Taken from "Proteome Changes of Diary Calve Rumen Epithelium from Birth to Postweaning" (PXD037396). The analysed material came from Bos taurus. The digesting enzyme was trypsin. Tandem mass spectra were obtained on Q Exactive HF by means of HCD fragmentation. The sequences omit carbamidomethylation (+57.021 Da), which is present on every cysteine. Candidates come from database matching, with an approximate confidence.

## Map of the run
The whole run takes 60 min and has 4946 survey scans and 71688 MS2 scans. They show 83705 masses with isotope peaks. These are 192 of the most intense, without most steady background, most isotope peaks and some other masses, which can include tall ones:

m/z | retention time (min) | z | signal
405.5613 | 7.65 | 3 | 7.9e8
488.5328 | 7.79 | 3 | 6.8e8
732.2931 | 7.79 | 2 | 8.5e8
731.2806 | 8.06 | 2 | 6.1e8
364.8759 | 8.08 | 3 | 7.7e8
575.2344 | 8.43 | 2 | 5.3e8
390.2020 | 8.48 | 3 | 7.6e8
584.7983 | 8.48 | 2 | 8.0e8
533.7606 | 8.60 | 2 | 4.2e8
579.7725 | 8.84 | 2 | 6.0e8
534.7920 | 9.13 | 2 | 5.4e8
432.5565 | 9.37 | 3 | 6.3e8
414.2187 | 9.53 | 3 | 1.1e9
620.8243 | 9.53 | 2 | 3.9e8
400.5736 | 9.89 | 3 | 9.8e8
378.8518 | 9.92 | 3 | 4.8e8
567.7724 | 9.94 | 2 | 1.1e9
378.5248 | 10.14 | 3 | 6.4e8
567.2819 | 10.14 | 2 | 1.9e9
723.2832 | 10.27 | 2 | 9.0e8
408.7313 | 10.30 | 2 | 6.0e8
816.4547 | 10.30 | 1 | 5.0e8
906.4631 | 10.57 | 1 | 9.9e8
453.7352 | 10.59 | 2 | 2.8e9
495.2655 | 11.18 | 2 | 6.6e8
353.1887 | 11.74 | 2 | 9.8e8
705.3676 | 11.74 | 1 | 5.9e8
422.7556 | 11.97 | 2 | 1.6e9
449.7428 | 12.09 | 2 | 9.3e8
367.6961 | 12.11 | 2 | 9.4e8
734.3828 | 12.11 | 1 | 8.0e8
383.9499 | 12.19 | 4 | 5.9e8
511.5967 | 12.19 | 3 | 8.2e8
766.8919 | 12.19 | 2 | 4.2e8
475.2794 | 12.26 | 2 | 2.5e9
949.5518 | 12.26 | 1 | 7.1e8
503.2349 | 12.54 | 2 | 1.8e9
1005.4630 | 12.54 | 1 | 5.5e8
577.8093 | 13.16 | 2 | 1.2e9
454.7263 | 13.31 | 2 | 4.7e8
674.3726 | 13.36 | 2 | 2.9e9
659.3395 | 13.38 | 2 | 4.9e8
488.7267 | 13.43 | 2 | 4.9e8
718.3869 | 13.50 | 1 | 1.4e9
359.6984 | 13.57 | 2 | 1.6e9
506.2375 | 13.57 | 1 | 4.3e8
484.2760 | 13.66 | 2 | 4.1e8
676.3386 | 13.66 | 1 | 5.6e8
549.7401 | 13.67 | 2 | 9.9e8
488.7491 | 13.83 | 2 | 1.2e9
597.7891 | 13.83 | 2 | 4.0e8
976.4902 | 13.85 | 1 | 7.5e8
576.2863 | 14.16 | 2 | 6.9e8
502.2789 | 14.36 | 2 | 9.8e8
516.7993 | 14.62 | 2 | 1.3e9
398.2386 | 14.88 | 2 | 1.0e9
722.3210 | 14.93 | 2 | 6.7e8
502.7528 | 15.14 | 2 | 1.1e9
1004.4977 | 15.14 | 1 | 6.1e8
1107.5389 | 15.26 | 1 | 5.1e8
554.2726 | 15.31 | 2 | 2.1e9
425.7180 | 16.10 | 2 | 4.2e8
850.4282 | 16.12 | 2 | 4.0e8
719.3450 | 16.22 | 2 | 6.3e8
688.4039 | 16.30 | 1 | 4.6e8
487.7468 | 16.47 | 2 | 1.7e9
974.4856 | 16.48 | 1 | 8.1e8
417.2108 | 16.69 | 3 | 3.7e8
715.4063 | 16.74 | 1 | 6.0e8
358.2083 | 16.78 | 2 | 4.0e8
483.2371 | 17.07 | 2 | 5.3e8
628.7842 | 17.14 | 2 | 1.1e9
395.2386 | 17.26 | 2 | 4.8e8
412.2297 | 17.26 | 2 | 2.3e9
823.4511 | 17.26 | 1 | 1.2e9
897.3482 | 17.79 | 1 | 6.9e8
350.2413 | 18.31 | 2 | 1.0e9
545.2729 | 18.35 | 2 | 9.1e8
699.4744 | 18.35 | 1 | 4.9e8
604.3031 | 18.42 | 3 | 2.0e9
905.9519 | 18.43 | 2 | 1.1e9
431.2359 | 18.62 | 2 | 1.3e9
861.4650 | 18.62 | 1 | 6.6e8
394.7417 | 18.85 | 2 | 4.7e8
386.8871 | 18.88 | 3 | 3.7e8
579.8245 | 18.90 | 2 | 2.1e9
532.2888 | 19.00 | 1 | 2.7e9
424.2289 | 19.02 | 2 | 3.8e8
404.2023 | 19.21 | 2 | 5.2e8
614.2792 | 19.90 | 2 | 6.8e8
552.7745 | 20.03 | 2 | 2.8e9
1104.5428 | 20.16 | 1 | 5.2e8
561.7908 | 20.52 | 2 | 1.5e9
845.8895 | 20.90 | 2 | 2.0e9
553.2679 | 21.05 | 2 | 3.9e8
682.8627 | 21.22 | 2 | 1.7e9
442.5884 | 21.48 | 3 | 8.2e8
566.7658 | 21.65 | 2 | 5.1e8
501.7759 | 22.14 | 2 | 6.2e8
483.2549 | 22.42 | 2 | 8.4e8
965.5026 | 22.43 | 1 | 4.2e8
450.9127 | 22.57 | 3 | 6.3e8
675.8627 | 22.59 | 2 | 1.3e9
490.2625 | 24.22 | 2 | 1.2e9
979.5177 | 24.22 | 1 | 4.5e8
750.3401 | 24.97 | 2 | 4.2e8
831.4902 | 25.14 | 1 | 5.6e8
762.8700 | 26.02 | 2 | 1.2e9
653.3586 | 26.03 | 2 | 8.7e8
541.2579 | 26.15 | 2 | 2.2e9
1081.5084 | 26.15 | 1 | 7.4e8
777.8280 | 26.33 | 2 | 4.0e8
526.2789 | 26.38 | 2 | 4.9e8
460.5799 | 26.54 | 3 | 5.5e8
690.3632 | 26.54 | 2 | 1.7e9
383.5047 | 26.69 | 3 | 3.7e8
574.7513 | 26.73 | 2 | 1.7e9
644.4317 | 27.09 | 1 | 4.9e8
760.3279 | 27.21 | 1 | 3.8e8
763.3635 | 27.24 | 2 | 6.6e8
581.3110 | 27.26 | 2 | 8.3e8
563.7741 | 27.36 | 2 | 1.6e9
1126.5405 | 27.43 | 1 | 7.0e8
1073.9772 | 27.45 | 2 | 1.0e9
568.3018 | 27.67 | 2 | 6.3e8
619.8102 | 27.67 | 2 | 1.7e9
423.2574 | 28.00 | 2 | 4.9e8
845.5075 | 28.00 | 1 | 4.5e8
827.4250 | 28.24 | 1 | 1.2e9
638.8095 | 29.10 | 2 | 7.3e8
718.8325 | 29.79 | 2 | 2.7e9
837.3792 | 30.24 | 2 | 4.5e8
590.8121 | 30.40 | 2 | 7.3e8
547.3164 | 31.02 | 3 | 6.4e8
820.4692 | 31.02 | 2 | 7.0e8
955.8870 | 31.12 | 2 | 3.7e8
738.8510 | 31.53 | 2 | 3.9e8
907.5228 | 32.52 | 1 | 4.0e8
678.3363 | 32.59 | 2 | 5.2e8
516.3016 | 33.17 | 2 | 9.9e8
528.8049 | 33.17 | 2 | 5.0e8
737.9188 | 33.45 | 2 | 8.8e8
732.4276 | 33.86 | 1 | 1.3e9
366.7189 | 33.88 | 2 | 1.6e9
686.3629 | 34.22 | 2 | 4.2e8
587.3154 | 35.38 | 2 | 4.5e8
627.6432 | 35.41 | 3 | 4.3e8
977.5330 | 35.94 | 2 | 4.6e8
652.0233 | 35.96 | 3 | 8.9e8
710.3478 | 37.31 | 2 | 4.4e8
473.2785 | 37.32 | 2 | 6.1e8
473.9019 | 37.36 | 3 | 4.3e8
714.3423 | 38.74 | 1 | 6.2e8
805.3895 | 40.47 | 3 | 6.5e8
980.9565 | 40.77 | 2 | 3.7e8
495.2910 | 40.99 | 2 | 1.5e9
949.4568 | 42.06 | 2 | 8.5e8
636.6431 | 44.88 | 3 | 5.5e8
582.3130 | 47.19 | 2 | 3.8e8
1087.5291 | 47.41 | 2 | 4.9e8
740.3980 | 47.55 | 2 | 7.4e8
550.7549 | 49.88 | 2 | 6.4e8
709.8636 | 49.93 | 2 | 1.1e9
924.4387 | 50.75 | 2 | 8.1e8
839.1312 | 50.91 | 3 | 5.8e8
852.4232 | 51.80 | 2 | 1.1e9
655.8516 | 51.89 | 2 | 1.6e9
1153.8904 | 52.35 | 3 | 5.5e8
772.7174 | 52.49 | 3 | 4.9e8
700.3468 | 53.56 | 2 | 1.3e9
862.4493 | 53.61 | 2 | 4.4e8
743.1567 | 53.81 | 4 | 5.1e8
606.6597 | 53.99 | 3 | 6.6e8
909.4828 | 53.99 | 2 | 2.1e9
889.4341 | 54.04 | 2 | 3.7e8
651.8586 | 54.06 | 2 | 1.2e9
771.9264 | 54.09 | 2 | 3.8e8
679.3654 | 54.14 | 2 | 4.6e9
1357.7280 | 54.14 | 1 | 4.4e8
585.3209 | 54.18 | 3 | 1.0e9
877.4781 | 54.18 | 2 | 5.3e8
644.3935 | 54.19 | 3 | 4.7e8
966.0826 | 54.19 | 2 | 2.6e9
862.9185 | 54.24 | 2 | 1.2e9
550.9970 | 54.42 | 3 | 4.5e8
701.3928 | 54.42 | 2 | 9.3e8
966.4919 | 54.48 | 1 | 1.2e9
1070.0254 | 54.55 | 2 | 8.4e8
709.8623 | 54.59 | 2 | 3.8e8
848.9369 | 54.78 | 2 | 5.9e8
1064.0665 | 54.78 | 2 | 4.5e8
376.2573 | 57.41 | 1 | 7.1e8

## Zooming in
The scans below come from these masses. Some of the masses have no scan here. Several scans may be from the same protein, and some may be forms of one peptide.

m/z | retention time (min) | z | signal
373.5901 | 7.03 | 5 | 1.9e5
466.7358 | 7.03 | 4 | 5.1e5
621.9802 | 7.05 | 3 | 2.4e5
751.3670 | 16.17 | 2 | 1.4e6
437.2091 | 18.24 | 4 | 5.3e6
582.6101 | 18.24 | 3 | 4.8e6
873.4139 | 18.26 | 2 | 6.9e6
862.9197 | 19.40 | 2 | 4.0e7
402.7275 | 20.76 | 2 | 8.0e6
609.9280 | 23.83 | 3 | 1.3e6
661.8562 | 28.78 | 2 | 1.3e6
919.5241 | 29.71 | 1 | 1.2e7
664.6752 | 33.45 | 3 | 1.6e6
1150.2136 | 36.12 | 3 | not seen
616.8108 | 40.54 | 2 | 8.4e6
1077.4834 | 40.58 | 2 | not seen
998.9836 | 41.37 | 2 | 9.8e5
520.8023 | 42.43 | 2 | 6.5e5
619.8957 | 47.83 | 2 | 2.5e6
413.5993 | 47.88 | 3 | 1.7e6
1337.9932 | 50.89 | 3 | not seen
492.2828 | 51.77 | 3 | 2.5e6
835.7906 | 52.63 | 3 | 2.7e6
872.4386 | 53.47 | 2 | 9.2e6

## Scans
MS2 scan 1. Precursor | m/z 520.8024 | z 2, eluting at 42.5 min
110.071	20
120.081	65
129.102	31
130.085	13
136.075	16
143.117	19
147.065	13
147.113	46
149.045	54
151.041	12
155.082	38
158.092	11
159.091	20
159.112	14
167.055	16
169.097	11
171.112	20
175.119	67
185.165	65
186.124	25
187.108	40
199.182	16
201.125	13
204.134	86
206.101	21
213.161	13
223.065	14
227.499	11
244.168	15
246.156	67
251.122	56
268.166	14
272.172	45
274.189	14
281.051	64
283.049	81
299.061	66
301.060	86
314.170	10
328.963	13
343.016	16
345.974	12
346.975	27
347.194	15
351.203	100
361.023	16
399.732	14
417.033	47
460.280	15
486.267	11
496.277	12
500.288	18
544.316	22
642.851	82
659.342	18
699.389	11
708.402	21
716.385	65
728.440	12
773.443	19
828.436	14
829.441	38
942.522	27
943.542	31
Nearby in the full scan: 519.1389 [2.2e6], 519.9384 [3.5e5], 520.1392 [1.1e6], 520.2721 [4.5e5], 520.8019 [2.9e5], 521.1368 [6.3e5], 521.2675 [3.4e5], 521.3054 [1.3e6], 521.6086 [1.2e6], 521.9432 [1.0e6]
Identified fragments: 147.113 y1 +K; 347.194 y3 +AE; 460.280 y4 +I; 773.443 y7 +AEL; 943.542 y9 +GL; 155.082 b2 +PG; 268.166 b3 +L; 129.102 y1-H2O; 130.085 y1-NH3
Assignment: PGLAELIAEK - 0.85; or other - 0.15
Source protein: Glycogen phosphorylase, liver form (PYGL, Q0VCM4)

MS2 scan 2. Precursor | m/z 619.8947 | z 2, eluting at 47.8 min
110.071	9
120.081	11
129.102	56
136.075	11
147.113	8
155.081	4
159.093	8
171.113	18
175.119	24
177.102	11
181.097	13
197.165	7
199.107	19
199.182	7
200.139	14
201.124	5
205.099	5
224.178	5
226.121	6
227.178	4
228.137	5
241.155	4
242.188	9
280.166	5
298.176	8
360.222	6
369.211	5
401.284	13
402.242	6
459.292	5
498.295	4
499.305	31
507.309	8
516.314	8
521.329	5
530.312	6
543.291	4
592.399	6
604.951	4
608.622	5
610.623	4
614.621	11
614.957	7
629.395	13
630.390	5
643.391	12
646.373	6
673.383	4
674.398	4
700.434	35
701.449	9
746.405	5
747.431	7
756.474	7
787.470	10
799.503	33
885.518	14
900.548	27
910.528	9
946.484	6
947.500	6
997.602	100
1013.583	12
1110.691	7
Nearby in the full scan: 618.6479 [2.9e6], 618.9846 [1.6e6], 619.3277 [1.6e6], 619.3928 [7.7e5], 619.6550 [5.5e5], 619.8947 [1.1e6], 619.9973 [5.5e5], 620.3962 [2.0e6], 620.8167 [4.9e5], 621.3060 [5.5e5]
Identified fragments: 175.119 y1 +R; 401.284 y3 +LL; 516.314 y4 +D; 629.395 y5 +L; 700.434 y6 +A; 799.503 y7 +V; 900.548 y8 +T; 997.602 y9 +P; 499.305 y9++; 1110.691 y10 +L; 242.188 b2 +KL; 498.295 y4-H2O; 224.178 b2-H2O; 171.113 internal-VA; 181.097 internal-PT-H2O; 199.107 internal-PT; 201.124 internal-TV; 280.166 internal-PTV-H2O; 298.176 internal-PTV; 369.211 internal-PTVA
Assignment: KLPTVALDLLR - 0.99
Source protein: MYB binding protein 1a (MYBBP1A, E1BKX3)
Probable second peptide in the scan: NLQEILQGAVR (2+, m/z 620.85): 402.242 y4; 643.391 y6; 756.474 y7; 885.518 y8

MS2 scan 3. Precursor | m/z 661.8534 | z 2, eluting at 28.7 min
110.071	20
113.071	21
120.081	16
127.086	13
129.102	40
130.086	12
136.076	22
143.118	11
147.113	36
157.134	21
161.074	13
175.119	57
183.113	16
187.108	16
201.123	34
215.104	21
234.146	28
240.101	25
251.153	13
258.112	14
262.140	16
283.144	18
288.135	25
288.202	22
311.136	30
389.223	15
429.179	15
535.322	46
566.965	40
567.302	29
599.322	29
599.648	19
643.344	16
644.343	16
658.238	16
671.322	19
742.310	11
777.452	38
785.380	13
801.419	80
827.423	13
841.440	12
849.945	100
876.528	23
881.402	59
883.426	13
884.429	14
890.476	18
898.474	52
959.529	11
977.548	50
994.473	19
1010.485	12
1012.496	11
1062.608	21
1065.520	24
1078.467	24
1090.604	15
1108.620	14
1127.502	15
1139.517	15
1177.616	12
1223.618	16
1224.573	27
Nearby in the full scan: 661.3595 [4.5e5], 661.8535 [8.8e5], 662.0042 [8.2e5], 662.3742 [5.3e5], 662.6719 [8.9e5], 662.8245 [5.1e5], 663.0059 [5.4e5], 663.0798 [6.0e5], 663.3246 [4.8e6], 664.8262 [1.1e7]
Identified fragments: 147.113 y1 +K; 535.322 y4 +PYK; 777.452 y6 +IE; 389.223 y6++; 876.528 y7 +V; 977.548 y8 +T; 1108.620 y9 +M; 1223.618 y10 +D; 215.104 b2 +VD; 129.102 y1-H2O; 130.086 y1-NH3; 1090.604 y9-H2O; 429.179 b4-H2O; 187.108 a2; 136.076 imm Y
Assignment: VDMTVIEPYKK - 0.99
Source protein: Bcl-2/adenovirus E1B 19 kDa-interacting protein 2-like protein (BNIPL, Q17QP4)

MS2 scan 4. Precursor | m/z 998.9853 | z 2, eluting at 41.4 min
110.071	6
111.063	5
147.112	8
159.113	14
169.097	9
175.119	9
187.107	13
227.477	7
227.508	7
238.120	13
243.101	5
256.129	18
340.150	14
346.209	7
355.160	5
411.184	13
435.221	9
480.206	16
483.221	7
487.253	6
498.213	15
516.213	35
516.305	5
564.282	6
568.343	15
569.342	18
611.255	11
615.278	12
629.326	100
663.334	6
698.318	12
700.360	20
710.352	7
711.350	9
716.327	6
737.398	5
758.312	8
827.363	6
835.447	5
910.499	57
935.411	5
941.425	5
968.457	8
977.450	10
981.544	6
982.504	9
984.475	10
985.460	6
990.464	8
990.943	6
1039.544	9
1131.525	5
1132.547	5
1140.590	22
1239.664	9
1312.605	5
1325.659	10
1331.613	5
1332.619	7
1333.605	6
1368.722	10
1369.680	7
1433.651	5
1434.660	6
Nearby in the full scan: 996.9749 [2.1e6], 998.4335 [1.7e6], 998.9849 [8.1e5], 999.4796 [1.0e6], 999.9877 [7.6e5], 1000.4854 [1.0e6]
Identified fragments: 147.112 y1 +K; 346.209 y3 +AQ; 629.326 y6 +PGE; 700.360 y7 +A; 910.499 y9 +PL; 1039.544 y10 +E; 1140.590 y11 +T; 1239.664 y12 +V; 1368.722 y13 +E; 243.101 b2 +[+42.0106]-AE; 340.150 b3 +P; 411.184 b4 +A; 498.213 b5 +S; 758.312 b7 +ME; 480.206 b5-H2O; 611.255 b6-H2O; 990.464 precursor-NH3++; 169.097 internal-PA; 238.120 internal-PAS-H2O; 256.129 internal-PAS; 355.160 internal-APGE; 483.221 internal-PGEAQ; 516.213 internal-PASME; 615.278 internal-PASMEV
Assignment: [+42.0106]-AEPASMEVTEPLAPGEAQK - 0.99
Source protein: MYB binding protein 1a (MYBBP1A, E1BKX3)

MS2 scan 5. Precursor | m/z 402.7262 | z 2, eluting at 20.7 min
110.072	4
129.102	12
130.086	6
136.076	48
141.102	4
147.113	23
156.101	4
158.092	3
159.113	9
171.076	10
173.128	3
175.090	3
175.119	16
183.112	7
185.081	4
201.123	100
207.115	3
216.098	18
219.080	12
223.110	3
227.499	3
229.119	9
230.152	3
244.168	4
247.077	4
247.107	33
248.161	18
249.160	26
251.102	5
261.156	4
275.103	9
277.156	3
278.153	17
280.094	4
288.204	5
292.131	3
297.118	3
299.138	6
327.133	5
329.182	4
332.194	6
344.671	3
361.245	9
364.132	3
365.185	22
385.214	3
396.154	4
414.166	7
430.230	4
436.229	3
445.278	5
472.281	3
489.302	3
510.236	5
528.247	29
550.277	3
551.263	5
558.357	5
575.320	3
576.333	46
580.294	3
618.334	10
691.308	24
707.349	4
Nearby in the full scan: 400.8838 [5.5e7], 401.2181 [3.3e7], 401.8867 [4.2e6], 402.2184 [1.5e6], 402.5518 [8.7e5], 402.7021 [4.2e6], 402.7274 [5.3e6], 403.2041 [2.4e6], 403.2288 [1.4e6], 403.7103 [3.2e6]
Identified fragments: 147.113 y1 +K; 248.161 y2 +T; 361.245 y3 +L; 489.302 y4 +Q; 576.333 y5 +S; 229.119 b2 +DL; 129.102 y1-H2O; 130.086 y1-NH3; 230.152 y2-H2O; 472.281 y4-NH3; 201.123 a2; 329.182 internal-LSQ; 430.230 internal-SQLT
Assignment: DLSQLTK - 0.98
Source protein: Glycogen phosphorylase, liver form (PYGL, Q0VCM4)

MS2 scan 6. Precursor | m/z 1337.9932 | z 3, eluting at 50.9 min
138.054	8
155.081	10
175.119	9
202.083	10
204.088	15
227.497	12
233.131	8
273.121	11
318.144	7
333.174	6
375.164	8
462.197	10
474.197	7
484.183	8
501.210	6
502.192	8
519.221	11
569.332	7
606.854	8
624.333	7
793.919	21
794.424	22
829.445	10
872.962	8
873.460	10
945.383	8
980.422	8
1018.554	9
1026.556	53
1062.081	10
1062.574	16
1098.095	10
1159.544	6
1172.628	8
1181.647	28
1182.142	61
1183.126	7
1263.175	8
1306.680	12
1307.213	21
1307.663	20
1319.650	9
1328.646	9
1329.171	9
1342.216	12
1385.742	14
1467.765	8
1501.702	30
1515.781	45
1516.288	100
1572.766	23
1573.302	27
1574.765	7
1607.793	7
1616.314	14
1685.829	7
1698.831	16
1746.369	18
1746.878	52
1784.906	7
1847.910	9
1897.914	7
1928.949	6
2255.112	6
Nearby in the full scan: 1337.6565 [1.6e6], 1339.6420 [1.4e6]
Identified fragments: 175.119 y1 +R; 606.854 y10++; 793.919 y13++ +PNY; 829.445 y14++ +A; 872.962 y15++ +S; 1026.556 y18++ +PPL; 1062.081 y19++ +A; 1181.647 y22++ +PAA; 1263.175 y23++ +Y; 1306.680 y24++ +S; 1342.216 y25++ +A; 1385.742 y26++ +S; 1515.781 y28++ +PY; 1616.314 y30++ +SN; 1746.369 y32++ +PY; 155.081 b2 +GP; 318.144 b3 +Y; 519.221 b5 +SN; 980.422 b9; 1172.628 y22-H2O++; 1607.793 y30-NH3++; 501.210 b5-H2O; 502.192 b5-NH3; 375.164 internal-NPY; 462.197 internal-PYSN; 794.424 y13++ 13C; 873.460 y15++ 13C; 1062.574 y19++ 13C; 1182.142 y22++ 13C; 1516.288 y28++ 13C; 1746.878 y32++ 13C
Assignment: GPYSNPYSNPYSASYPAAAPPLSAPNYPTISRPLICR selected as M+2 - 0.85; or GPYSNPYSN[+0.9840]PYSASYPAAAPPLSAPNYPTISRPLICR selected as M+1 - 0.05
The extra dalton could be deamidation or an isotope peak.
Source protein: Fibulin-5 (FBLN5, Q5EA62)

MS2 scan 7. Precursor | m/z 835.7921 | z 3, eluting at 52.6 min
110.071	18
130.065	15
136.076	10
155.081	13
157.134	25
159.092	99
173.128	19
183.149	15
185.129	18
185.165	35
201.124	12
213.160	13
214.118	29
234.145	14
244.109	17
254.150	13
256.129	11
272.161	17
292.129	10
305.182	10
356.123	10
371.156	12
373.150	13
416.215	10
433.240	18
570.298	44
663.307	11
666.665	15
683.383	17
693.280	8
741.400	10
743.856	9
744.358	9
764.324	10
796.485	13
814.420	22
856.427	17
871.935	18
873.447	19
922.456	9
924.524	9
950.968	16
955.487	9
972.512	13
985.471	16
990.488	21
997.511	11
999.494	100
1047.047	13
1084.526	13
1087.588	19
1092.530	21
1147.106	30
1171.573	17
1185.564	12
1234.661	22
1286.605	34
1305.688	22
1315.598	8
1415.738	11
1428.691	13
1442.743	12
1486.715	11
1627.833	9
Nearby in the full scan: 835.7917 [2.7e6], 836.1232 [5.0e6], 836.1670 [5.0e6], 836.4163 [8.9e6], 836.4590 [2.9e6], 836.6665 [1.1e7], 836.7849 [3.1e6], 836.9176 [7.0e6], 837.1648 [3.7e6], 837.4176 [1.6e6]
Identified fragments: 1415.738 y12; 997.511 y17++; 1047.047 y18++ +V; 1147.106 y20++ +SI; 213.160 b2 +LV; 185.165 a2; 110.071 imm H
Assignment: LVSIVDNLHVEKEEALIEEVAR - 0.60; or other - 0.40
Source protein: MYB binding protein 1a (MYBBP1A, E1BKX3), if the peptide is right

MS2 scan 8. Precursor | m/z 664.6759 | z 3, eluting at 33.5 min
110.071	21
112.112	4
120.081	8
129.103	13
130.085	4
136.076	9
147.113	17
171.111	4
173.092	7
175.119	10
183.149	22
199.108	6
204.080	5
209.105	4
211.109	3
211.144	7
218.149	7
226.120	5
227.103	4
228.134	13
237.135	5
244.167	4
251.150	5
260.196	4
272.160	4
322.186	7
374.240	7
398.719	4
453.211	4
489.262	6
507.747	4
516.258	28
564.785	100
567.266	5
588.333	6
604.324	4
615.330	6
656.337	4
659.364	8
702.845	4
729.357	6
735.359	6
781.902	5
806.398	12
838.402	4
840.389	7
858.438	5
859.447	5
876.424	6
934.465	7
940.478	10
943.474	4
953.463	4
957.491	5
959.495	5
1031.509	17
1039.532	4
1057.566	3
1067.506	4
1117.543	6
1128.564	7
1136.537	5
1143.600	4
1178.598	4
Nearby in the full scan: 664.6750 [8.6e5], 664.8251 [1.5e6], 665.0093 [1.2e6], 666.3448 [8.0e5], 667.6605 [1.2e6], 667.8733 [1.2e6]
Identified fragments: 147.113 y1 +K; 218.149 y2 +A; 374.240 y4 +GV; 489.262 y5 +N[+0.9840]; 588.333 y6 +V; 659.364 y7 +A; 398.719 y8++ +H; 940.478 y10 +GS; 781.902 y15++; 228.134 b2 +IN; 567.266 b5 +MAH; 840.389 b7 +LC; 953.463 b8 +I; 702.845 b13++; 838.402 b16++ +VN[+0.9840]G; 129.103 y1-H2O; 130.085 y1-NH3; 211.109 b2-NH3; 1178.598 b11-H2O; 322.186 internal-AHL; 110.071 imm H
Assignment: INMAHLCIVGSHAVN[+0.9840]GVAK - 0.99
Source protein: Glycogen phosphorylase, liver form (PYGL, Q0VCM4)

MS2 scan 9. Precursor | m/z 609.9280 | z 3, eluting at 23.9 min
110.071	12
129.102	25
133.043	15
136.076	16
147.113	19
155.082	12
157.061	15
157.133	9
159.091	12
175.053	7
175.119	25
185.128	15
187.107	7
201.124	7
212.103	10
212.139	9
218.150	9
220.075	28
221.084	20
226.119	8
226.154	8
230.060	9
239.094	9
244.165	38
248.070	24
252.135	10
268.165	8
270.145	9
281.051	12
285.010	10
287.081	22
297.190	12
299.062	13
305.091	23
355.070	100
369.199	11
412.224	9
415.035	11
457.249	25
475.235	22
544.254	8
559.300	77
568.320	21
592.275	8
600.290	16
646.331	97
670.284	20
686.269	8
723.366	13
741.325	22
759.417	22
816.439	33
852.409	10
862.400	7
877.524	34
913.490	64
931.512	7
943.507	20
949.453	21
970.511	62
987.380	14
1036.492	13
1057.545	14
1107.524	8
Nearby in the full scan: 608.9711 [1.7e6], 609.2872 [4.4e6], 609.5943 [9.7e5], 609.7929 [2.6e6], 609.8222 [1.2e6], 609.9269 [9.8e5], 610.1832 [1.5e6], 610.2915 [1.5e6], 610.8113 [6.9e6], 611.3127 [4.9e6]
Identified fragments: 175.119 y1 +R; 369.199 y3 +GH; 670.284 y6 +GED; 741.325 y7 +A; 686.269 b6; 987.380 b8 +WD; 110.071 imm H; 133.043 imm C(cam); 159.091 imm W
Assignment: LGHSCMWDVAGEDGHR selected as M+1 - 0.85; or other - 0.15
Source protein: Bcl-2/adenovirus E1B 19 kDa-interacting protein 2-like protein (BNIPL, Q17QP4)

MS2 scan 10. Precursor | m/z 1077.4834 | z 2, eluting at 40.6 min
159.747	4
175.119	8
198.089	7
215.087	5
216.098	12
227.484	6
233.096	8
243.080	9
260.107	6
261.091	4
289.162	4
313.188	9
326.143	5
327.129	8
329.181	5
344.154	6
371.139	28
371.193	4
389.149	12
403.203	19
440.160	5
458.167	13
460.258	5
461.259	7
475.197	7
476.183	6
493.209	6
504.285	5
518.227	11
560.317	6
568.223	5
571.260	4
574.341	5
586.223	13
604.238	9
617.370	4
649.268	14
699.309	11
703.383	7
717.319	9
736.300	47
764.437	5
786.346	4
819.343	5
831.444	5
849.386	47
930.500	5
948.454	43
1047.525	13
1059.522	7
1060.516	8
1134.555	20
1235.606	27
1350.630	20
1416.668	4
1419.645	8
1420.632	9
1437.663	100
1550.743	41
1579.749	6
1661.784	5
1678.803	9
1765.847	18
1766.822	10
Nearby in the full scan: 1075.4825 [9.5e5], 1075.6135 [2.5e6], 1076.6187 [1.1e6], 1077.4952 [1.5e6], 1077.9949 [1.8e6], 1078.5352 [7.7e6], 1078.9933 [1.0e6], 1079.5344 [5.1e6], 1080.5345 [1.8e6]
Identified fragments: 175.119 y1 +R; 289.162 y2 +N; 403.203 y3 +N; 518.227 y4 +D; 649.268 y5 +M; 736.300 y6 +S; 849.386 y7 +L; 948.454 y8 +V; 1047.525 y9 +V; 1134.555 y10 +S; 1235.606 y11 +T; 1350.630 y12 +D; 1437.663 y13 +S; 1550.743 y14 +I; 1678.803 y15 +Q; 1765.847 y16 +S; 261.091 b2 +EM; 389.149 b3 +Q; 476.183 b4 +S; 604.238 b5 +Q; 717.319 b6 +I; 1419.645 y13-H2O; 1420.632 y13-NH3; 1661.784 y15-NH3; 243.080 b2-H2O; 371.139 b3-H2O; 458.167 b4-H2O; 586.223 b5-H2O; 699.309 b6-H2O; 786.346 b7-H2O; 233.096 a2; 198.089 internal-QS-H2O; 216.098 internal-QS; 260.107 internal-MQ; 326.143 internal-QSQ-H2O; 329.181 internal-SQI; 344.154 internal-QSQ; 475.197 internal-MQSQ
Assignment: EMQSQISDTSVVLSMDNNR - 0.90
Source protein: a variant or close relative of Keratin, type II cytoskeletal 8 (KRT8, P05786)

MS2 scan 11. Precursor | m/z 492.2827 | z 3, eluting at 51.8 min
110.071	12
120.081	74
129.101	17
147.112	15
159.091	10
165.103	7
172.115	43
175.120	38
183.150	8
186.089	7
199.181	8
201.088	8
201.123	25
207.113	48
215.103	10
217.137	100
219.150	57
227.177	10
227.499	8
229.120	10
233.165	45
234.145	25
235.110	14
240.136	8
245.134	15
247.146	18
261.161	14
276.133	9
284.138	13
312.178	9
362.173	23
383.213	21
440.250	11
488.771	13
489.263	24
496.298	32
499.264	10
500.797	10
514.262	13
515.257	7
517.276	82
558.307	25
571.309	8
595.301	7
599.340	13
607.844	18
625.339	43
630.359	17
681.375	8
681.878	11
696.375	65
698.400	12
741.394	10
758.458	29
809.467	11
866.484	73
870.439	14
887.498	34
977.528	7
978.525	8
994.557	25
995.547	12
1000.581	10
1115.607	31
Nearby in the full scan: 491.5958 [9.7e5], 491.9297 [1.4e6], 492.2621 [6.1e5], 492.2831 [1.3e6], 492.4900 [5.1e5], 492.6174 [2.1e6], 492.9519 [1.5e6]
Identified fragments: 147.112 y1 +K; 234.145 y2 +S; 517.276 y4 +PW; 630.359 y5 +L; 758.458 y6 +K; 887.498 y7 +E; 1000.581 y8 +I; 500.797 y8++; 1115.607 y9 +D; 558.307 y9++; 607.844 y10++ +V; 681.375 y11++ +F; 261.161 b2 +IF; 129.101 y1-H2O; 499.264 y4-H2O; 233.165 a2; 362.173 internal-FVD; 120.081 imm F; 159.091 imm W; 681.878 y11++ 13C
Assignment: IFVDIEKLPWSK - 0.99
Source protein: Glycogen phosphorylase, liver form (PYGL, Q0VCM4)

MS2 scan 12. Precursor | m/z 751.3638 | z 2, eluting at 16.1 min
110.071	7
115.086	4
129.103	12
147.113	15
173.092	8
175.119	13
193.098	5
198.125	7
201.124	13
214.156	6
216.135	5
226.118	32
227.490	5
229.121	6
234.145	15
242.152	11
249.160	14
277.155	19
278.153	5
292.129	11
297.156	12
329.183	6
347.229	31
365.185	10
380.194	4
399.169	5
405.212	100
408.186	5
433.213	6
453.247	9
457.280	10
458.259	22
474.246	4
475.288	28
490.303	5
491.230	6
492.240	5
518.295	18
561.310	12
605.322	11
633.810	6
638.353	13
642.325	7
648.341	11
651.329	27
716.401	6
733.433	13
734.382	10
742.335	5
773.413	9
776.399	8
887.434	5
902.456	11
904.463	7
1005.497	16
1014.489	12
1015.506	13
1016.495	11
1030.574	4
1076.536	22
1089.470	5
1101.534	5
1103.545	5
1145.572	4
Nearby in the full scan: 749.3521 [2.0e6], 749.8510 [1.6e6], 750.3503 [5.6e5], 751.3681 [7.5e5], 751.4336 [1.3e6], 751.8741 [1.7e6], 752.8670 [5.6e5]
Identified fragments: 147.113 y1 +K; 278.153 y2 +M; 365.185 y3 +S; 561.310 y5 +PV; 648.341 y6 +S; 776.399 y7 +Q; 904.463 y8 +Q; 1005.497 y9 +T; 1076.536 y10 +A; 651.329 y12++ +PQ; 129.103 y1-H2O; 380.194 y7-NH3++; 887.434 y8-NH3; 642.325 y12-H2O++; 408.186 b4-H2O; 173.092 a2; 297.156 internal-APQ
Assignment: EAPQATQQSPVSMK - 0.99
Source protein: MYB binding protein 1a (MYBBP1A, E1BKX3)

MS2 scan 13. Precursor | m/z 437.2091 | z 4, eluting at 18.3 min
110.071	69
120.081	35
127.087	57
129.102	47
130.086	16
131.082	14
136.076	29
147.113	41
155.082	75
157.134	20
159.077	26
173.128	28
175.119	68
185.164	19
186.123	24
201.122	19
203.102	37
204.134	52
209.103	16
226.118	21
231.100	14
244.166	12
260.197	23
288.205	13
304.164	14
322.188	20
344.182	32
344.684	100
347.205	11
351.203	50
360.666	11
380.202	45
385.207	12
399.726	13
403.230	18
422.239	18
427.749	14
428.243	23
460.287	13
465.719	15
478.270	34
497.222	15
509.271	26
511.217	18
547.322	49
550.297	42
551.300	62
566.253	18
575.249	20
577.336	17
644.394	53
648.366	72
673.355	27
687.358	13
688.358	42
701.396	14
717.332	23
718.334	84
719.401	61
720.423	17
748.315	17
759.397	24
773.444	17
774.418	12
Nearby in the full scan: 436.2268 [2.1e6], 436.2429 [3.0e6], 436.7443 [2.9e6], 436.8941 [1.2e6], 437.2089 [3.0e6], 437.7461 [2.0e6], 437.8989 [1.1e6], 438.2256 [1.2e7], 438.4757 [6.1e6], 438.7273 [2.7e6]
Identified fragments: 147.113 y1 +K; 204.134 y2 +G; 351.203 y3 +F; 422.239 y4 +A; 509.271 y5 +S; 129.102 y1-H2O; 130.086 y1-NH3; 186.123 y2-H2O; 748.315 b6-NH3; 511.217 b8-NH3++; 575.249 b10-NH3++; 110.071 imm H; 120.081 imm F
Assignment: QFNHTHICAGASAFGK - 0.90
Source protein: Electron transfer flavoprotein subunit alpha, mitochondrial (ETFA, Q2KJE4)
Probable second peptide in the scan: IAHFLDR (2+, m/z 436.24): 175.119 y1; 322.188 b3; 403.230 y3; 550.297 y4; 687.358 y5

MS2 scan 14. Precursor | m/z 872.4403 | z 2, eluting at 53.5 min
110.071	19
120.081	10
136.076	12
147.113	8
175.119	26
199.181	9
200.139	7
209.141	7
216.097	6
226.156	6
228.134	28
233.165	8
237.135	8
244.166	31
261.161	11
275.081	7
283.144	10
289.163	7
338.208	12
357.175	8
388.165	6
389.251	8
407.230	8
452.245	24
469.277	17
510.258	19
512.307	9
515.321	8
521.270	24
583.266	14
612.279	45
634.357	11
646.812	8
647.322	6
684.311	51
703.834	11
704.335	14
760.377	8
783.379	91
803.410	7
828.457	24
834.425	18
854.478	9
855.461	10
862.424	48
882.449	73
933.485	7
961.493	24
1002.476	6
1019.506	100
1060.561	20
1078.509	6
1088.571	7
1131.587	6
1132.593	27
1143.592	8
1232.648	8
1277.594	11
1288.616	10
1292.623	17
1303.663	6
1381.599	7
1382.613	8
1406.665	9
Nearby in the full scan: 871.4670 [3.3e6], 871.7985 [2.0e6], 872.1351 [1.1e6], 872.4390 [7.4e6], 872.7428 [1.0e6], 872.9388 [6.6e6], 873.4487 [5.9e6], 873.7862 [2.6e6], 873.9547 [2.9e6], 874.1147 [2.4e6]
Identified fragments: 175.119 y1 +R; 289.163 y2 +N; 583.266 y4 +MY; 684.311 y5 +T; 783.379 y6 +V; 882.449 y7 +V; 1019.506 y8 +H; 510.258 y8++; 1132.593 y9 +L; 646.812 y10++ +C; 1406.665 y11 +N; 703.834 y11++; 760.377 y12++ +L; 338.208 b3 +[-17.0265]-QLL; 452.245 b4 +N; 612.279 b5 +C; 862.424 b7 +LH; 961.493 b8 +V; 1060.561 b9 +V; 1002.476 y8-NH3; 1143.592 b10-H2O; 834.425 a7; 200.139 internal-LN-CO; 209.141 internal-HV-CO; 228.134 internal-LN; 237.135 internal-HV; 275.081 internal-NC; 388.165 internal-LNC; 110.071 imm H; 136.076 imm Y; 704.335 y11++ 13C
Assignment: [-17.0265]-QLLNCLHVVTMYNR - 0.99
Source protein: Glycogen phosphorylase, liver form (PYGL, Q0VCM4)

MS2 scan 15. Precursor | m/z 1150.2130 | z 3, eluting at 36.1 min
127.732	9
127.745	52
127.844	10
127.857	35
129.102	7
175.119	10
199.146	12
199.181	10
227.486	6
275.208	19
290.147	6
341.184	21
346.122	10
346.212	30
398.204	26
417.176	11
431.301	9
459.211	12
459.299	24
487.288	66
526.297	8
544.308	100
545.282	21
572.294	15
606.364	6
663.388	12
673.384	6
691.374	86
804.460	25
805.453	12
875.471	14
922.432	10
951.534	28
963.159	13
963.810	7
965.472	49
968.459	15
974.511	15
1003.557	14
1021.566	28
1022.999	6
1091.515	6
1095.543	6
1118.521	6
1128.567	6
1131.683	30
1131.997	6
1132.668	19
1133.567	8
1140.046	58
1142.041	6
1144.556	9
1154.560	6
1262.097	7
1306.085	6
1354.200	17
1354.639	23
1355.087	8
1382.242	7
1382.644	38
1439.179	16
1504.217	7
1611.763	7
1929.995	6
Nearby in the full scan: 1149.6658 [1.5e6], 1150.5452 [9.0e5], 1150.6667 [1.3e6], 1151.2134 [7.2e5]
Identified fragments: 175.119 y1 +R; 974.511 y9; 965.472 y18++; 1022.999 y19++ +D; 1091.515 y20++ +H; 1140.046 y21++ +P; 1262.097 y23++ +ED; 1382.644 y26++ +GPS; 1439.179 y27++ +I; 1611.763 y30++ +SEE; 572.294 b5; 199.181 a2; 1144.556 precursor-NH3+++; 346.122 internal-SEE; 459.211 internal-LSEE
Assignment: LLSEEIGPSEDPHDPERDTQAGTPSTLALCGR - 0.90
Source protein: Bcl-2/adenovirus E1B 19 kDa-interacting protein 2-like protein (BNIPL, Q17QP4)

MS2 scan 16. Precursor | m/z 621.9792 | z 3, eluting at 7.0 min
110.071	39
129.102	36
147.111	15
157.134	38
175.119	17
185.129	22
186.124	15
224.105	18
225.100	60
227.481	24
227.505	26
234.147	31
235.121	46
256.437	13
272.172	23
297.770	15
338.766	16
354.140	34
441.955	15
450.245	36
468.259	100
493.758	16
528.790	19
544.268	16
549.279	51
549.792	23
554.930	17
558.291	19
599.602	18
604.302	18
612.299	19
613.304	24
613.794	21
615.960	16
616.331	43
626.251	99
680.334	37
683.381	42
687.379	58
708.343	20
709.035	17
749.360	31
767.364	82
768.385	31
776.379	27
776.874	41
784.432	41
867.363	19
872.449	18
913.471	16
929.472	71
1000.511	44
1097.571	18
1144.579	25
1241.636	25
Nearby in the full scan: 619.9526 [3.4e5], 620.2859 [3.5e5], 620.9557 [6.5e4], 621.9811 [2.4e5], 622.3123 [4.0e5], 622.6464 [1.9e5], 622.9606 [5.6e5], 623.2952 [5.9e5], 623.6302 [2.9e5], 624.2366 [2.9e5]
Identified fragments: 147.111 y1 +K; 234.147 y2 +S; 468.259 y4 +PH; 683.381 y6 +SK; 784.432 y7 +T; 913.471 y8 +E; 1000.511 y9 +S; 1097.571 y10 +P; 549.279 y10++; 776.379 y14++; 185.129 b2 +AL; 450.245 b4 +QH; 680.334 b6 +TE; 767.364 b7 +S; 129.102 y1-H2O; 749.360 b7-H2O; 157.134 a2; 110.071 imm H; 776.874 y14++ 13C
Assignment: ALQHTESPSETSKPHSK - 0.99
Source protein: E3 ubiquitin-protein ligase TRIP12 (TRIP12, E1B7Q7)

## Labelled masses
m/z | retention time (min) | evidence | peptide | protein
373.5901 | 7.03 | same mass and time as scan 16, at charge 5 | ALQHTESPSETSKPHSK | TRIP12
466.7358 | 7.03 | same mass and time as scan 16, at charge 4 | ALQHTESPSETSKPHSK | TRIP12
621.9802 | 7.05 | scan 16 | ALQHTESPSETSKPHSK | TRIP12
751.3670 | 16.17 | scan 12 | EAPQATQQSPVSMK | MYBBP1A
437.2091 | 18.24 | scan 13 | QFNHTHICAGASAFGK | ETFA
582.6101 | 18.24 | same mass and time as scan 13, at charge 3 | QFNHTHICAGASAFGK | ETFA
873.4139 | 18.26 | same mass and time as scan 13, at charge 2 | QFNHTHICAGASAFGK | ETFA
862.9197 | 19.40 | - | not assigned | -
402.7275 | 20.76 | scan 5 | DLSQLTK | PYGL
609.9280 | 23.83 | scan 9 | LGHSCMWDVAGEDGHR selected as M+1 | BNIPL
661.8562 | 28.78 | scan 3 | VDMTVIEPYKK | BNIPL
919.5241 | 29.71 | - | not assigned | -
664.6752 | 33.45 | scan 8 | INMAHLCIVGSHAVN[+0.9840]GVAK | PYGL
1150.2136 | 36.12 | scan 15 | LLSEEIGPSEDPHDPERDTQAGTPSTLALCGR | BNIPL
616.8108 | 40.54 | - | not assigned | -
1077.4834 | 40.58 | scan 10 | EMQSQISDTSVVLSMDNNR | a variant or close relative of KRT8
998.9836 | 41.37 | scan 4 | [+42.0106]-AEPASMEVTEPLAPGEAQK | MYBBP1A
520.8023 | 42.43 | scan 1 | PGLAELIAEK | PYGL
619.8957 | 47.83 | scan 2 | KLPTVALDLLR | MYBBP1A
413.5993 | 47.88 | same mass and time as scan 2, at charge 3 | KLPTVALDLLR | MYBBP1A
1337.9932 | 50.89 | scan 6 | GPYSNPYSNPYSASYPAAAPPLSAPNYPTISRPLICR selected as M+2 | FBLN5
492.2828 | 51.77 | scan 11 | IFVDIEKLPWSK | PYGL
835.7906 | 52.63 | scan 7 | LVSIVDNLHVEKEEALIEEVAR (uncertain) | MYBBP1A, if the peptide is right
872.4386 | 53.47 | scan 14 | [-17.0265]-QLLNCLHVVTMYNR | PYGL

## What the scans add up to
- Scans 1, 5, 8, 11 and 14: 5 peptides of Glycogen phosphorylase, liver form (PYGL, Q0VCM4). These scans cover residues 353-364, 440-458, 498-507, 515-521 and 577-590 of its 851 residues.
- Scans 2, 4 and 12: 3 peptides of MYB binding protein 1a (MYBBP1A, E1BKX3). These scans cover residues 2-20, 267-277 and 1172-1185 of its 1353 residues. Scan 7 may belong here too.
- Scans 3, 9 and 15: 3 peptides of Bcl-2/adenovirus E1B 19 kDa-interacting protein 2-like protein (BNIPL, Q17QP4). These scans cover residues 48-79, 161-176 and 189-199 of its 356 residues.